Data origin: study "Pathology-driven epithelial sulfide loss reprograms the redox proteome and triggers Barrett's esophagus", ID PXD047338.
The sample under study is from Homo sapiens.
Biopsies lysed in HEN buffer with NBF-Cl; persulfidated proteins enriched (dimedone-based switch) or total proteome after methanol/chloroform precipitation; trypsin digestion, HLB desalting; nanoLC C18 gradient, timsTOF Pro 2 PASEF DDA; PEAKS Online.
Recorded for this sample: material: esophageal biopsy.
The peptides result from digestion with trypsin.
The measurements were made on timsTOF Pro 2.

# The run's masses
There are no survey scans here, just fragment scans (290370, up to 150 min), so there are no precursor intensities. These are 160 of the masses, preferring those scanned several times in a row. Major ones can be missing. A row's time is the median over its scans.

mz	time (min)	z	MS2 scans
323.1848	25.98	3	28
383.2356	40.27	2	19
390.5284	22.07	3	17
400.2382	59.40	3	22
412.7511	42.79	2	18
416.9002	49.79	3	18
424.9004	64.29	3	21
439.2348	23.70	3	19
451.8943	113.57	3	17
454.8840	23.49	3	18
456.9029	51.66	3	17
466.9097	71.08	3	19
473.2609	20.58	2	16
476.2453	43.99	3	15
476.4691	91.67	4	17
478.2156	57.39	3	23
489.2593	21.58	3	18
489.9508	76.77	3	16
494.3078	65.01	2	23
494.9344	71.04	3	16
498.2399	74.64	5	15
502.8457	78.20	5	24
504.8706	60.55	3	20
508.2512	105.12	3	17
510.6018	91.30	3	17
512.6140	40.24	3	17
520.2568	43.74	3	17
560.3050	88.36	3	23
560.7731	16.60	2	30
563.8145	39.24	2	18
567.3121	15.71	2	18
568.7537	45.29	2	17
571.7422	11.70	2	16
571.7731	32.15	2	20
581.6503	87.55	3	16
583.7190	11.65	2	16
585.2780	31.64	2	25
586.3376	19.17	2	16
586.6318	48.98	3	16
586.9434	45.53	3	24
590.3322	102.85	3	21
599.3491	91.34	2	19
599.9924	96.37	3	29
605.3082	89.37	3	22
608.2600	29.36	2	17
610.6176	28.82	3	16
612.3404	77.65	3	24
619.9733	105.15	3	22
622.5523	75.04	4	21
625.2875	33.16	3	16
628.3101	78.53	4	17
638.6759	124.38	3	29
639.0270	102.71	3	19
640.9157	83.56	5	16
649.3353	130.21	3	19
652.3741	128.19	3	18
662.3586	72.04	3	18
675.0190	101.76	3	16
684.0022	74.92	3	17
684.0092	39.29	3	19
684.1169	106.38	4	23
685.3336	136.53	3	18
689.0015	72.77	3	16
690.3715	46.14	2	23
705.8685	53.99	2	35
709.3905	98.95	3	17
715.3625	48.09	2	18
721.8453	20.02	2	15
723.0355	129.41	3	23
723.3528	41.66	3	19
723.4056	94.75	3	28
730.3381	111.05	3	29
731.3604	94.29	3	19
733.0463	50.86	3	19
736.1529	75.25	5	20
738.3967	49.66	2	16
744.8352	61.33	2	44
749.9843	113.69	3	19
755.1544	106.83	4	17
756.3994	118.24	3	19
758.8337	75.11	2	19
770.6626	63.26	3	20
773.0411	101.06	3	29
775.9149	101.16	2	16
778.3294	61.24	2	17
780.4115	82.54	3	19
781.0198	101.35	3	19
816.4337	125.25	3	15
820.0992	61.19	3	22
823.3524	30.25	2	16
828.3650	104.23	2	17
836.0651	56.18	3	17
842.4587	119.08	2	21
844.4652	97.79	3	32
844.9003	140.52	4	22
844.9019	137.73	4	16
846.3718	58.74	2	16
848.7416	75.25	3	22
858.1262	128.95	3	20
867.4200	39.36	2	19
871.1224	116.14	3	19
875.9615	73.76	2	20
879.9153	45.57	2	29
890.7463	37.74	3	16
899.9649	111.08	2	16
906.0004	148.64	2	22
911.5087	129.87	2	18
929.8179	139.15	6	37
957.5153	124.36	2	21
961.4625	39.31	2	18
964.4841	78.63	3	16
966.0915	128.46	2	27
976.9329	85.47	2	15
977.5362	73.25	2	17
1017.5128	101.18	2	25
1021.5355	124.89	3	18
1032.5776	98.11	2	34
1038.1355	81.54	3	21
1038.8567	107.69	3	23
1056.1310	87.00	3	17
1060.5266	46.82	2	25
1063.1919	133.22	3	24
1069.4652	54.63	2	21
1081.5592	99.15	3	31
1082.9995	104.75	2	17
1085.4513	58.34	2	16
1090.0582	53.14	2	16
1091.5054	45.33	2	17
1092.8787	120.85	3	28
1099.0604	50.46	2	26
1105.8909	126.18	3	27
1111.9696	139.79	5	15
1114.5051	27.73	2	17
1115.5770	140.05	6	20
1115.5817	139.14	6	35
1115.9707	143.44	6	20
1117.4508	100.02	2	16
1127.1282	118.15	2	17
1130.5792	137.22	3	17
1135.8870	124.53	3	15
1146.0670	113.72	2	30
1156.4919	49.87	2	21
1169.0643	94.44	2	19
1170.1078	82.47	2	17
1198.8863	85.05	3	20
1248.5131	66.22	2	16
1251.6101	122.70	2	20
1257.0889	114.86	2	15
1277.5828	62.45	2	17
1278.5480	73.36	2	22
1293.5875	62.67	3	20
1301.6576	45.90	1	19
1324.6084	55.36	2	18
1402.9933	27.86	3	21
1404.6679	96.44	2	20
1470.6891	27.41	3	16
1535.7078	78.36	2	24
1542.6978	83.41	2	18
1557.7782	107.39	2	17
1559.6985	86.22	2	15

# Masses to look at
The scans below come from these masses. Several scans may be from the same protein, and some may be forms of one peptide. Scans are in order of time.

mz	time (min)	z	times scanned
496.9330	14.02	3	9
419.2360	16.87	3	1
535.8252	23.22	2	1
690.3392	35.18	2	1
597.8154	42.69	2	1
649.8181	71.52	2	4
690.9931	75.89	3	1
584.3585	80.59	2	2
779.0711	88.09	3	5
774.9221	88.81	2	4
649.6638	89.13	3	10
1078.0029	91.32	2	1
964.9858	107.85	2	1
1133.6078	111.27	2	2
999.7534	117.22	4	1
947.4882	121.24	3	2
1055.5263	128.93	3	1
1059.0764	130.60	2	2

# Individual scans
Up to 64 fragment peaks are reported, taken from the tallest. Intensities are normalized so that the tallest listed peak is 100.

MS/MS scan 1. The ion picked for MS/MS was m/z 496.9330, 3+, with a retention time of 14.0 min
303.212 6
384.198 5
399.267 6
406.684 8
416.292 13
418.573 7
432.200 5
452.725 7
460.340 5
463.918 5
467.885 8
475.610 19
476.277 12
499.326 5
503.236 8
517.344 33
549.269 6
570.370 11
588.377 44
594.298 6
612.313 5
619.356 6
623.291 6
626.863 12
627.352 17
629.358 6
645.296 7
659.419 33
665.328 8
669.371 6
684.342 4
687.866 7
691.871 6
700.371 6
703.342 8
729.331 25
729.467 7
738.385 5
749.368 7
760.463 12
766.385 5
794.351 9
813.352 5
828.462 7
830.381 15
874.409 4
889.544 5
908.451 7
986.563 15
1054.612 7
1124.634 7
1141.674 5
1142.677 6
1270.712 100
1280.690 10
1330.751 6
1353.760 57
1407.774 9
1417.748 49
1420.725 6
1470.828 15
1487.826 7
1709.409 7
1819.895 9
Peak assignments:
y2 +KR: 303.212
y3 +L: 416.292
y4 +T: 517.344
y5 +A: 588.377
y6 +A: 659.419
y7 +T: 760.463
y9 +PE: 986.563
y10 +R: 1142.677
y11 +Q: 1270.712
y12 +M[Oxidation]: 1417.748
b4: 503.236
b6 +PE: 729.331
b7 +T: 830.381
y3-NH3: 399.267
y4-H2O: 499.326
y5-H2O: 570.370
y10-H2O: 1124.634
y11-H2O²⁺: 626.863
y11-NH3²⁺: 627.352
y12-CH4SO: 1353.760
y12-H2O²⁺: 700.371
b6-CH4SO: 665.328
b7-CH4SO: 766.385
b7-NH3: 813.352
b7-H2O²⁺: 406.684
b9-CH4SO: 908.451
int M[Oxidation]QR: 432.200
Rank 1: AM[Oxidation]QRPETAATLKR
Match confidence: confident
Source protein: Small ribosomal subunit protein bS6m (MRPS6, P82932)

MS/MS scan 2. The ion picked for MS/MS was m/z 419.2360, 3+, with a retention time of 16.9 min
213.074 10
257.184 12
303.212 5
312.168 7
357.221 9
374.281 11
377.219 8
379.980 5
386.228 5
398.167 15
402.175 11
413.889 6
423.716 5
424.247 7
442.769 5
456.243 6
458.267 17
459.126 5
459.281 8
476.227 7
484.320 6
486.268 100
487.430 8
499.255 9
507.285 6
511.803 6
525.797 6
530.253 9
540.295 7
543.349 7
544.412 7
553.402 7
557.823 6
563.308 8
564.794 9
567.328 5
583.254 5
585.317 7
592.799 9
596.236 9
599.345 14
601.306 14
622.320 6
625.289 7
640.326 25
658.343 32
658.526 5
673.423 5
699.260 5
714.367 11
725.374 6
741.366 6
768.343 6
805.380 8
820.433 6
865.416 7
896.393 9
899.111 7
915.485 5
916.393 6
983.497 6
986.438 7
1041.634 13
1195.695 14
Peak assignments:
y3 +VKK: 374.281
y6 +TTP: 673.423
b7-NH3: 768.343
Rank 1: ENELPTTPVKK
Match confidence: possible
Alternatives: KNELPDGLNKK [unlikely]

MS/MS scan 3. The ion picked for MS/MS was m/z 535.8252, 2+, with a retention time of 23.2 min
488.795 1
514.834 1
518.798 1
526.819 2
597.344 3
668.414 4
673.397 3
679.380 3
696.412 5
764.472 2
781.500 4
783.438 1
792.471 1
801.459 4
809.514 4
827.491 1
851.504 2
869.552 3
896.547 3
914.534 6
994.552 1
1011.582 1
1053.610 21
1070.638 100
Peak assignments:
y6: 673.397
y7 +Q: 801.459
y8 +L: 914.534
b5: 597.344
b6 +V: 696.412
b7 +L: 809.514
b8 +S: 896.547
y7-H2O: 783.438
b6-NH3: 679.380
b7-NH3: 792.471
a6: 668.414
a7: 781.500
precursor-H2O²⁺: 526.819
precursor: 1070.638
Rank 1: RLQQAVLSR
Match confidence: confident
Source protein: BRISC complex subunit Abraxas 2 (ABRAXAS2, Q15018)

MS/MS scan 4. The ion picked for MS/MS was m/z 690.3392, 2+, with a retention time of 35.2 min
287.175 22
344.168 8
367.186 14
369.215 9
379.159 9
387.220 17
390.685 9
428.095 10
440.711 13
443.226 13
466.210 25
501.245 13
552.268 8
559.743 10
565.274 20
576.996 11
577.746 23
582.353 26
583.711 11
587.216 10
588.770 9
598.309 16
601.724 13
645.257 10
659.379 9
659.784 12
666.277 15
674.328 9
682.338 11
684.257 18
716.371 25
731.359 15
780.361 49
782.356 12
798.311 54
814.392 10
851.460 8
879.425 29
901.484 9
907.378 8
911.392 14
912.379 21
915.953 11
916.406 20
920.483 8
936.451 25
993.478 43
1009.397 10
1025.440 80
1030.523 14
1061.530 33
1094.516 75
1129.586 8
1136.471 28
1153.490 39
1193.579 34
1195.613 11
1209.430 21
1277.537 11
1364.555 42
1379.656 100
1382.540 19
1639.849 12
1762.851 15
Peak assignments:
y4: 466.210
y5 +V: 565.274
y7 +QS: 780.361
y7²⁺: 390.685
y8 +V: 879.425
y9 +G: 936.451
y10 +G: 993.478
y11 +T: 1094.516
y12 +V: 1193.579
b4: 387.220
b11: 1061.530
y11-CH4SO: 1030.523
y12-CH4SO: 1129.586
b4-H2O: 369.215
Rank 1: SVVTGGVQSVM[Oxidation]GSR
Match confidence: probable
Source protein: Perilipin-3 (PLIN3, O60664)

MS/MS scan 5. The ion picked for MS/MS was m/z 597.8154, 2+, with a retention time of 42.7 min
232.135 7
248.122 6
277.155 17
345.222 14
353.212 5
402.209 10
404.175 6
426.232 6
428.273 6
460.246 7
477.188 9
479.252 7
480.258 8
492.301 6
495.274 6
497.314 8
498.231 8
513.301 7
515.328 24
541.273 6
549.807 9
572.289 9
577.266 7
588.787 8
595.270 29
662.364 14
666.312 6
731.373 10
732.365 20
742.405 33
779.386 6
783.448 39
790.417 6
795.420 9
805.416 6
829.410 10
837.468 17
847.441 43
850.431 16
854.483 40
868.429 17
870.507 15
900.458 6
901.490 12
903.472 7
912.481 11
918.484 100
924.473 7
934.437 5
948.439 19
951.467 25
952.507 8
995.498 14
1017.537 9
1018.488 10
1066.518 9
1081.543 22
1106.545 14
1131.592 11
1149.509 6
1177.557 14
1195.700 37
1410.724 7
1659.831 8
Peak assignments:
y3 +LGR: 345.222
y5 +AV: 515.328
y6 +M[Oxidation]: 662.364
y7 +Q: 790.417
y8 +G: 847.441
y9 +A: 918.484
y10 +Y: 1081.543
y10²⁺: 541.273
b2 +IY: 277.155
y8-CH4SO: 783.448
y9-CH4SO: 854.483
y10-CH4SO: 1017.537
Rank 1: IYAGQM[Oxidation]AVLGR
Match confidence: confident
Source protein: NADPH-dependent 3-demethoxyubiquinone 3-hydroxylase, mitochondrial (COQ7, Q99807)

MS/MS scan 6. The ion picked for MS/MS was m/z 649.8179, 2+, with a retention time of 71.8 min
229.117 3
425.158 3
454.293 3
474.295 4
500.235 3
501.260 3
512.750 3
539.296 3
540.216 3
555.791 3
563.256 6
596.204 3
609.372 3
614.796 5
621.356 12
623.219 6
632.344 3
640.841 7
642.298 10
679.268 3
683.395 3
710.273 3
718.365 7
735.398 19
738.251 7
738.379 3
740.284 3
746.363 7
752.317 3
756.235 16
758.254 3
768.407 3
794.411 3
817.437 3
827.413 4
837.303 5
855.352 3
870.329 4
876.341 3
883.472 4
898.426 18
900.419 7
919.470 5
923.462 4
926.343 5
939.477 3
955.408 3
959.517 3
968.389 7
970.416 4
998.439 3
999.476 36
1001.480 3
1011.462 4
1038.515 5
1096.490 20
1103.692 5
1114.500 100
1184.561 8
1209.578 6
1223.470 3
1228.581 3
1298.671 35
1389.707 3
Peak assignments:
y5: 621.356
y6 +N: 735.398
y7 +M[Dioxidation]: 898.426
y8 +T: 999.476
y9 +D: 1114.500
y6-NH3: 718.365
y9-H2O: 1096.490
y10-H2O: 1209.578
int LD: 229.117
Rank 1: ALDTM[Dioxidation]NFDVIK
Match confidence: probable
Source protein: Polyadenylate-binding protein 1 (PABPC1, P11940) (or a close relative)

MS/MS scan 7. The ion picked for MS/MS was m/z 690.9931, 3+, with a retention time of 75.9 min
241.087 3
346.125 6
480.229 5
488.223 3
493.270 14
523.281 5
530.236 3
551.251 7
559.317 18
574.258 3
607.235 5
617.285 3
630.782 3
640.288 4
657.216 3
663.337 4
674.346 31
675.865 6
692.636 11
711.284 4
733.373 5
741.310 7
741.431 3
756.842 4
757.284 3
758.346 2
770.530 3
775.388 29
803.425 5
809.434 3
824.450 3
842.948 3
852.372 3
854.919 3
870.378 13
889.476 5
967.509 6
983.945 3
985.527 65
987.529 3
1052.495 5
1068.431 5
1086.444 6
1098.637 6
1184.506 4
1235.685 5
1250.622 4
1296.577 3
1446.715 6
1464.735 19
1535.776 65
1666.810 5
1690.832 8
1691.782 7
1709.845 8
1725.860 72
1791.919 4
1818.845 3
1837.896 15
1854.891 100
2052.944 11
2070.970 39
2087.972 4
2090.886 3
Peak assignments:
y5: 559.317
y6 +D: 674.346
y7 +T: 775.388
y9 +PL: 985.527
y9²⁺: 493.270
y10 +L: 1098.637
y11 +H: 1235.685
y13 +DN: 1464.735
y14 +A: 1535.776
y15 +W[Trp->Kynurenin]: 1725.860
y16 +E: 1854.891
b3 +SEE: 346.125
b5 +W[Trp->Kynurenin]A: 607.235
b9: 1086.444
b11 +PL: 1296.577
b13²⁺ +TD: 756.842
y9-H2O: 967.509
y13-H2O: 1446.715
y15-NH3²⁺: 854.919
y16-NH3: 1837.896
y17-NH3²⁺: 983.945
b9-H2O: 1068.431
b11-NH3²⁺: 640.288
precursor: 2070.970
Rank 1: SEEW[Trp->Kynurenin]ADNHLPLTDAELAR
Match confidence: probable
Source protein: Perilipin-3 (PLIN3, O60664)

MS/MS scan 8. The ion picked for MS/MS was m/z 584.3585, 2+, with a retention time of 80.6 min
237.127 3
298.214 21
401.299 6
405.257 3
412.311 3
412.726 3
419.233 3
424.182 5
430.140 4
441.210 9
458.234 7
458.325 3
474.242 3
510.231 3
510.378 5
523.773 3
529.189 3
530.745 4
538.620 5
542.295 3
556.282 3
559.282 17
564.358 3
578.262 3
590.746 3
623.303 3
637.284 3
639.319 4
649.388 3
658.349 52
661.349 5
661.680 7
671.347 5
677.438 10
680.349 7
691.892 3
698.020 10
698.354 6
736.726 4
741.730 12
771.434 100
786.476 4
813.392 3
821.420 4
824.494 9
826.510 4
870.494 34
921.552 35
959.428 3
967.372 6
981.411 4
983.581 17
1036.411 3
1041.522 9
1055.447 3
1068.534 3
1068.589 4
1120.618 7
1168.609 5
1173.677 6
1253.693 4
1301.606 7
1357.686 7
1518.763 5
Peak assignments:
y4: 458.234
y5 +T: 559.282
y6 +V: 658.349
y7 +I: 771.434
y8 +V: 870.494
y9 +L: 983.581
b3 +ALL: 298.214
y4-NH3: 441.210
Rank 1: ALLVIVTPGER
Match confidence: confident
Source protein: Ubiquinol-cytochrome-c reductase complex assembly factor 3 (UQCC3, Q6UW78)

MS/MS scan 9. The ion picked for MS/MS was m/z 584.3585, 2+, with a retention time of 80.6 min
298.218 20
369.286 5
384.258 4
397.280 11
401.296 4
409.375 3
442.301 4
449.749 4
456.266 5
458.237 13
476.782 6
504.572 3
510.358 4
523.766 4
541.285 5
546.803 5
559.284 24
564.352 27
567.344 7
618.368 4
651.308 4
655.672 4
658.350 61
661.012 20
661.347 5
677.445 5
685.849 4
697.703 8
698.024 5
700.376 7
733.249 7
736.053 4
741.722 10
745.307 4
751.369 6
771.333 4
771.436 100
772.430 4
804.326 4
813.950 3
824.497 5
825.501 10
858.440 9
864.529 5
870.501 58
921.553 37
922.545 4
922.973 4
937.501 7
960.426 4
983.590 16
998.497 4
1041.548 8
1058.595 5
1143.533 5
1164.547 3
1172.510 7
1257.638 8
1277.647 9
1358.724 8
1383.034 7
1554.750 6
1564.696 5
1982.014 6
Same precursor as scan 8 and at about the same time. The peaks in common include that scan's b3, y4, y5, y6, y7, y8 and y9.
Peak assignments:
y4: 458.237
y5 +T: 559.284
y6 +V: 658.350
y7 +I: 771.436
y8 +V: 870.501
y9 +L: 983.590
b3 +ALL: 298.218
b4 +V: 397.280
b5 +I: 510.358
a4: 369.286
Rank 1: ALLVIVTPGER
Match confidence: confident
Source protein: Ubiquinol-cytochrome-c reductase complex assembly factor 3 (UQCC3, Q6UW78)

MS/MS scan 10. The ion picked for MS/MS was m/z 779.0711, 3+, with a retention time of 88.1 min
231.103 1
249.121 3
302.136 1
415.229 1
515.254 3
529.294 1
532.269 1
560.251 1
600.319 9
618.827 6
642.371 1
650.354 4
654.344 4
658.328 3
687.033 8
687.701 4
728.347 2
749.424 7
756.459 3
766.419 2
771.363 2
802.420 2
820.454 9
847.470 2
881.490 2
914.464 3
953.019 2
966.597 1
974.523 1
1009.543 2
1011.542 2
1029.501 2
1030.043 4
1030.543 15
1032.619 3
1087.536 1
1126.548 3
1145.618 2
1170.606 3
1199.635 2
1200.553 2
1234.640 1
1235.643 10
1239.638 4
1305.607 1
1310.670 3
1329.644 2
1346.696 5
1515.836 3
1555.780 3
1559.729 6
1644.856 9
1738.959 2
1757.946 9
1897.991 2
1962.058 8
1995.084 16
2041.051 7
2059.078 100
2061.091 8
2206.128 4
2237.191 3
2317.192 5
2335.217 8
Peak assignments:
y5: 650.354
y6 +V: 749.424
y7 +A: 820.454
y10 +DPL: 1145.618
y13 +NQK: 1515.836
y14 +E: 1644.856
y15 +L: 1757.946
y16²⁺ +F: 953.019
y17 +G: 1962.058
y18 +P: 2059.078
y18²⁺: 1030.043
y18³⁺: 687.033
y19 +F: 2206.128
b11: 1305.607
y7-CH4SO: 756.459
y9-CH4SO: 966.597
y18-CH4SO: 1995.084
y18-H2O: 2041.051
b5-H2O: 560.251
a2: 249.121
Rank 1: EFPGFLENQKDPLAVDKIM[Oxidation]K
Match confidence: confident
Source protein: Protein S100-A10 (S100A10, P60903)

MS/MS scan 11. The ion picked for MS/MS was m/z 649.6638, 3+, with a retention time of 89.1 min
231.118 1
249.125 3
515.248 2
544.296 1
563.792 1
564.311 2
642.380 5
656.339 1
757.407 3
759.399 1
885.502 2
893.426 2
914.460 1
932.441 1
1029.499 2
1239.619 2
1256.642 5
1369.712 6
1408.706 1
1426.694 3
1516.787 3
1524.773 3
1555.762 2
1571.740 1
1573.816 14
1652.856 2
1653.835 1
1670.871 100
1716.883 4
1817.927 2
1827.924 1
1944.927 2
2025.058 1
Against scan 10, this peptide measures about 388.22 Da lighter. Shifted by that mass: that scan's y10 to 757.407 (y7 here), y14 to 1256.642 (y11 here), y17 to 1573.816 (y14 here), y18 to 1670.871 (y15 here), y19 to 1817.927 (y16 here).
Peak assignments:
y6: 642.380
y7 +D: 757.407
y8 +K: 885.502
y11 +ENQ: 1256.642
y13 +FL: 1516.787
y14 +G: 1573.816
y15 +P: 1670.871
y16 +F: 1817.927
y11-NH3: 1239.619
y15-H2O: 1652.856
y15-NH3: 1653.835
a2: 249.125
Rank 1: EFPGFLENQKDPLAVDK
Match confidence: confident
Source protein: Protein S100-A10 (S100A10, P60903)

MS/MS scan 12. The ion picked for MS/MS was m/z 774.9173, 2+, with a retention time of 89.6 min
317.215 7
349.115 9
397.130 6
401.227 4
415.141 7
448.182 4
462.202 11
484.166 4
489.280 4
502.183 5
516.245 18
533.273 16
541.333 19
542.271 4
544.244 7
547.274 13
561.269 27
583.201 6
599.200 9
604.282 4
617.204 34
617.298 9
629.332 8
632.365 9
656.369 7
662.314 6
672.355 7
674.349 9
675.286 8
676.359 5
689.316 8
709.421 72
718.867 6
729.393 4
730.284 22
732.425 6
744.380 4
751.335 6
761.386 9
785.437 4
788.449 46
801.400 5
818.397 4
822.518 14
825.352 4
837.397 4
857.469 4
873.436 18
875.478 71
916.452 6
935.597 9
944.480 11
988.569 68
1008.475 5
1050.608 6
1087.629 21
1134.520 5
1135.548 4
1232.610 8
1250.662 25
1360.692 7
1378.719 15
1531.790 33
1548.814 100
Peak assignments:
y3 +LGK: 317.215
y6 +DTV: 632.365
y8 +GV: 788.449
y9 +S: 875.478
y10 +L: 988.569
y11 +V: 1087.629
y12 +M[Dioxidation]: 1250.662
y13 +Q: 1378.719
b4: 462.202
b5 +V: 561.269
b6 +L: 674.349
b7 +S: 761.386
b8 +G: 818.397
b12: 1232.610
y9-H2O: 857.469
y13-H2O: 1360.692
b5-NH3: 544.244
a5: 533.273
int GQM[Dioxidation]: 349.115
int GQM[Dioxidation]V: 448.182
Rank 1: LGQM[Dioxidation]VLSGVDTVLGK
Match confidence: probable
Source protein: Perilipin-3 (PLIN3, O60664)

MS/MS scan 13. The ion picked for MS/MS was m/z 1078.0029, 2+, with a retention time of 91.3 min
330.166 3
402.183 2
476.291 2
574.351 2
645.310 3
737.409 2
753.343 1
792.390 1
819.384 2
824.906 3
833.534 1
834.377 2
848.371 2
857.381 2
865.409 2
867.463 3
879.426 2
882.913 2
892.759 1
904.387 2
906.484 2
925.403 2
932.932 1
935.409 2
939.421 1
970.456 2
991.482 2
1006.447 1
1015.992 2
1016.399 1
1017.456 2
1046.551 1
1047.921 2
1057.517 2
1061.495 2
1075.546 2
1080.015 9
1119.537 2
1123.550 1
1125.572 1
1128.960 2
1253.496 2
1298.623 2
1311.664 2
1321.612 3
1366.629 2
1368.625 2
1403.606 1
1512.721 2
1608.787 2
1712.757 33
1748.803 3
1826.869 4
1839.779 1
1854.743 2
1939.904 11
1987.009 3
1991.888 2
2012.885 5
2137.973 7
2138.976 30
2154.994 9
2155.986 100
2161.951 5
Peak assignments:
y7: 848.371
y8 +S: 935.409
y9 +A: 1006.447
y10 +L: 1119.537
y12 +SN[Deamidated]: 1321.612
y15 +PM[Oxidation]F: 1712.757
b3 +SEI: 330.166
precursor: 2154.994
Rank 1: SEIIPM[Oxidation]FSN[Deamidated]LASDEQDSVR
Match confidence: likely
Source protein: Serine/threonine-protein phosphatase 2A 65 kDa regulatory subunit A alpha isoform (PPP2R1A, P30153), if the peptide is right

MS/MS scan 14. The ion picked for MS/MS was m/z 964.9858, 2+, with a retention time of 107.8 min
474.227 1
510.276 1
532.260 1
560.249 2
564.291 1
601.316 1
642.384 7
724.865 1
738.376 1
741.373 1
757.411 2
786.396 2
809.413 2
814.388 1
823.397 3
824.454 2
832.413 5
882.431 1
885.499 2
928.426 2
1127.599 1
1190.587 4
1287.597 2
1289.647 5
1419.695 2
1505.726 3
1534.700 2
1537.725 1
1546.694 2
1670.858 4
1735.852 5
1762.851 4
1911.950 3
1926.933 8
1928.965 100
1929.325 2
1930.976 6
Peak assignments:
y6: 642.384
y7 +D: 757.411
y8 +K: 885.499
y10 +NQ: 1127.599
y15: 1670.858
b5: 560.249
b11: 1287.597
precursor: 1928.965
Rank 1: [Glu->pyro-Glu]-EFPGFLENQKDPLAVDK
Match confidence: possible
Source protein: Protein S100-A10 (S100A10, P60903), if the peptide is right

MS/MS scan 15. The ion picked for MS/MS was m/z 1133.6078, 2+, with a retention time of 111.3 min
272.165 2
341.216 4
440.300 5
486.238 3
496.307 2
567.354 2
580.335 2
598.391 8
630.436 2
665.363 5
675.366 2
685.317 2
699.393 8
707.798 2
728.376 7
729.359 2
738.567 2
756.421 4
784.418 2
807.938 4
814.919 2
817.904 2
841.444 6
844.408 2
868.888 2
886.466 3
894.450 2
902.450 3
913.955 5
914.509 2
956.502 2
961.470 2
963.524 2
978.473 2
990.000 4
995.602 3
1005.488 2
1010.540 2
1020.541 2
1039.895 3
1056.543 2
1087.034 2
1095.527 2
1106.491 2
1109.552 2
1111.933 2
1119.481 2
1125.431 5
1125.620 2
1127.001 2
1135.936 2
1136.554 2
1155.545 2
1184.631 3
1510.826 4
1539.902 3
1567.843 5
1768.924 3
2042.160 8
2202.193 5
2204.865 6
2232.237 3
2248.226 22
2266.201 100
Peak assignments:
y6: 728.376
y7 +L: 841.444
y13: 1510.826
y14 +G: 1567.843
y14²⁺: 784.418
y18²⁺: 963.524
b3 +NIL: 341.216
b7: 699.393
b8 +G: 756.421
b12: 1184.631
b6-H2O: 580.335
Rank 1: NILVGTTGPIM[Oxidation]AQLLDNNLPR
Match confidence: probable
Source protein: Ubiquitin-associated protein 1 (UBAP1, Q9NZ09)

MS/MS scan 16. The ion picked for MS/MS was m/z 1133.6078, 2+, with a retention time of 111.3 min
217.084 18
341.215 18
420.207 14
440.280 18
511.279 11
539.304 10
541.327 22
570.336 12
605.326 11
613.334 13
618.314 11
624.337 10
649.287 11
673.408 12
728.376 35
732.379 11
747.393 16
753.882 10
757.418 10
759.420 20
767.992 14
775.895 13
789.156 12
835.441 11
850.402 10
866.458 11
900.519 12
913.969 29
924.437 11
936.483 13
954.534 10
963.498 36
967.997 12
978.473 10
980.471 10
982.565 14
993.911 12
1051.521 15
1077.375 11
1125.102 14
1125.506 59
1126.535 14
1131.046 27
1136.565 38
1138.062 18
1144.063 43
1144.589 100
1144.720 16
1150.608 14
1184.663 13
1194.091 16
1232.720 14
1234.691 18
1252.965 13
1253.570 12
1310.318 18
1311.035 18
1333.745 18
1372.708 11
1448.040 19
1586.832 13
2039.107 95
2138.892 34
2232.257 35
Peak assignments: nothing assigned
Rank 1: no confident match

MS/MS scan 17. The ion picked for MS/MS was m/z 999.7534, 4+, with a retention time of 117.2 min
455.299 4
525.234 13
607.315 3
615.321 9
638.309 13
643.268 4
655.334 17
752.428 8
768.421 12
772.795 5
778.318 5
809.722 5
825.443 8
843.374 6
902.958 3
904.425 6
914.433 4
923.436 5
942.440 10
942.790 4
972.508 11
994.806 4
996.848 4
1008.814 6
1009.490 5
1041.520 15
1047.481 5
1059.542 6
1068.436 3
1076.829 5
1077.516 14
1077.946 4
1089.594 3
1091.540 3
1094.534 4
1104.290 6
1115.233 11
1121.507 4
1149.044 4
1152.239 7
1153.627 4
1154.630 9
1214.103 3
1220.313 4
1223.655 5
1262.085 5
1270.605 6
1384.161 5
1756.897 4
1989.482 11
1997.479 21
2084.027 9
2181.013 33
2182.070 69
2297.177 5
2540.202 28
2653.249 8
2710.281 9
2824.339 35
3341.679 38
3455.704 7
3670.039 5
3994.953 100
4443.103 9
Peak assignments:
y19: 2182.070
y19²⁺: 1091.540
y20²⁺ +D: 1149.044
y22 +DQ: 2540.202
y22²⁺: 1270.605
y23 +I: 2653.249
y24 +G: 2710.281
y25²⁺ +G: 1384.161
y26 +G: 2824.339
y28³⁺ +SI: 1008.814
y31 +LGF: 3341.679
y32³⁺ +I: 1152.239
b6: 655.334
b7 +L: 768.421
b8 +G: 825.443
b9 +F: 972.508
b10 +S: 1059.542
y22-NH3²⁺: 1262.085
b5-NH3: 525.234
b6-NH3: 638.309
b10-H2O: 1041.520
b11-H2O: 1154.630
Rank 1: QGENLILGFSIGGGIDQDPSQNPFSEDKTDKGIYVTR
Match confidence: probable
Source protein: Tax1-binding protein 3 (TAX1BP3, O14907)

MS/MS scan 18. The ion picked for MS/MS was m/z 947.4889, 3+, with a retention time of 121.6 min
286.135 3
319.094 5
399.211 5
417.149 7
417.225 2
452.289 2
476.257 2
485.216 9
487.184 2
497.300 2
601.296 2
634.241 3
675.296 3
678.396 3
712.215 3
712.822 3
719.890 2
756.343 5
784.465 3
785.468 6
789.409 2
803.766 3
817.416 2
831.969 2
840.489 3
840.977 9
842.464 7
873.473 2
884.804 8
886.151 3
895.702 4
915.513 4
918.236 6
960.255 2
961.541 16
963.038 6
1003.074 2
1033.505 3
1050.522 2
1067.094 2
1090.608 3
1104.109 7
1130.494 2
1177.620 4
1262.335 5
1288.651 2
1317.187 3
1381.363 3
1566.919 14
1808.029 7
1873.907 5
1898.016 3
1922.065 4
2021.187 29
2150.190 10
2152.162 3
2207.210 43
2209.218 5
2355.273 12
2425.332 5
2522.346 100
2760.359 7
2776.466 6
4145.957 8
Peak assignments:
y9²⁺: 497.300
y16²⁺: 840.489
y17 +Q: 1808.029
y18 +N: 1922.065
y18²⁺: 961.541
y20 +EV: 2150.190
y21 +G: 2207.210
y21²⁺: 1104.109
y22²⁺ +F: 1177.620
y23 +A: 2425.332
y24 +P: 2522.346
b2 +[Acetyl]-M[Oxidation]E: 319.094
b4 +PA: 487.184
y10-NH3: 1090.608
y16-NH3²⁺: 831.969
y20-NH3²⁺: 1067.094
y25-H2O²⁺: 1317.187
int PAFGEV: 601.296
Rank 1: [Acetyl]-M[Oxidation]EPAFGEVNQLGGVFVNGRPLPNAIR
Match confidence: probable
Source protein: Paired box protein Pax-9 (PAX9, P55771)

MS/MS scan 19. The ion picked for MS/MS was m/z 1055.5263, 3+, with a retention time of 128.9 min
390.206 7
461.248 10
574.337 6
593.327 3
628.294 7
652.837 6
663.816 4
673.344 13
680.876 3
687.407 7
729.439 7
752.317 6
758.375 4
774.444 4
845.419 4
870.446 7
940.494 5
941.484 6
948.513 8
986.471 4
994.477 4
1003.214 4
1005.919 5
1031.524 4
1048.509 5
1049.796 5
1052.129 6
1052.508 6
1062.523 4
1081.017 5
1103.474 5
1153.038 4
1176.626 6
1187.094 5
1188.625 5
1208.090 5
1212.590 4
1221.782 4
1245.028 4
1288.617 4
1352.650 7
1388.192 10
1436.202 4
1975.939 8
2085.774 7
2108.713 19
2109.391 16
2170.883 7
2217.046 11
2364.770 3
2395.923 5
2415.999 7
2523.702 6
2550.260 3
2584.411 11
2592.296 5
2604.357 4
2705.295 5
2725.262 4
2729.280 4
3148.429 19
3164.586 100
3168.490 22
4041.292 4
Peak assignments: nothing assigned
Rank 1: unknown

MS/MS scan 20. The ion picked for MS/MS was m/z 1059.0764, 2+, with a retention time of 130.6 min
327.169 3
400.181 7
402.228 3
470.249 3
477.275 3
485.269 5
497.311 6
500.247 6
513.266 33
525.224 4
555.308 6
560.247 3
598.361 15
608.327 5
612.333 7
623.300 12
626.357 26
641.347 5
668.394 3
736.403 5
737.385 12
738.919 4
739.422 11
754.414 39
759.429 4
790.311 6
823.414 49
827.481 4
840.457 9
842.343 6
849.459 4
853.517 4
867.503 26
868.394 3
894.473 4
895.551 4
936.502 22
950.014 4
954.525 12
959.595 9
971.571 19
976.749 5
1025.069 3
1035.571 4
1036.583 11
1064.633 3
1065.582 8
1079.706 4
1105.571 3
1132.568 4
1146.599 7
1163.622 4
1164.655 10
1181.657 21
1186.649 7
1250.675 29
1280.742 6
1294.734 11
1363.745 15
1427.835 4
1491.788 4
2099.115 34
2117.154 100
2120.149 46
Peak assignments:
y5: 623.300
y6 +L: 736.403
y7 +S: 823.414
y8 +L: 936.502
y9 +V: 1035.571
y10 +Q: 1163.622
y11 +S: 1250.675
y12 +L: 1363.745
y13 +Q: 1491.788
b4: 400.181
b5 +L: 513.266
b6 +L: 626.357
b7 +Q: 754.414
b8 +L: 867.503
b9 +S: 954.525
b11 +QV: 1181.657
b12 +L: 1294.734
y9-CH4SO: 971.571
y10-NH3: 1146.599
b7-NH3: 737.385
a5: 485.269
precursor: 2117.154
Rank 1: AQEALLQLSQVLSLM[Oxidation]ETVK
Match confidence: confident
Source protein: Perilipin-3 (PLIN3, O60664)

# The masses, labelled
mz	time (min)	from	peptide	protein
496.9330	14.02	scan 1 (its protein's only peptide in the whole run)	AM[Oxidation]QRPETAATLKR	MRPS6 (rests on one peptide)
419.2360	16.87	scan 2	ENELPTTPVKK (only a guess)	-
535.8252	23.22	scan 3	RLQQAVLSR	ABRAXAS2
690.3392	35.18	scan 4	SVVTGGVQSVM[Oxidation]GSR	PLIN3
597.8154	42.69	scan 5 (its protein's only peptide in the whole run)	IYAGQM[Oxidation]AVLGR	COQ7 (rests on one peptide)
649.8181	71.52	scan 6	ALDTM[Dioxidation]NFDVIK	PABPC1 (or a close relative)
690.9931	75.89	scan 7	SEEW[Trp->Kynurenin]ADNHLPLTDAELAR	PLIN3
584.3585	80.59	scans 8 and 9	ALLVIVTPGER	UQCC3
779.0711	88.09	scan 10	EFPGFLENQKDPLAVDKIM[Oxidation]K	S100A10
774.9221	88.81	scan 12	LGQM[Dioxidation]VLSGVDTVLGK	PLIN3
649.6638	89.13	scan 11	EFPGFLENQKDPLAVDK	S100A10
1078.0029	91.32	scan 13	SEIIPM[Oxidation]FSN[Deamidated]LASDEQDSVR (uncertain)	PPP2R1A, if the peptide is right
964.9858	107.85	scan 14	[Glu->pyro-Glu]-EFPGFLENQKDPLAVDK (only a guess)	S100A10, if the peptide is right
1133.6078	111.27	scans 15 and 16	NILVGTTGPIM[Oxidation]AQLLDNNLPR	UBAP1
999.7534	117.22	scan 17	QGENLILGFSIGGGIDQDPSQNPFSEDKTDKGIYVTR	TAX1BP3
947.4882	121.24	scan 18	[Acetyl]-M[Oxidation]EPAFGEVNQLGGVFVNGRPLPNAIR	PAX9
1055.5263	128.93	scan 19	not assigned	-
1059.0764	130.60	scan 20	AQEALLQLSQVLSLM[Oxidation]ETVK	PLIN3

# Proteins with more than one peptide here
- Scans 4, 7, 12 and 20: 4 peptides of Perilipin-3 (PLIN3, O60664). These scans cover residues 167-213 and 265-283 of its 434 residues.
- Scans 10 and 11: 2 peptides of Protein S100-A10 (S100A10, P60903). These scans cover residues 38-57 of its 97 residues. Scan 14 may belong here too.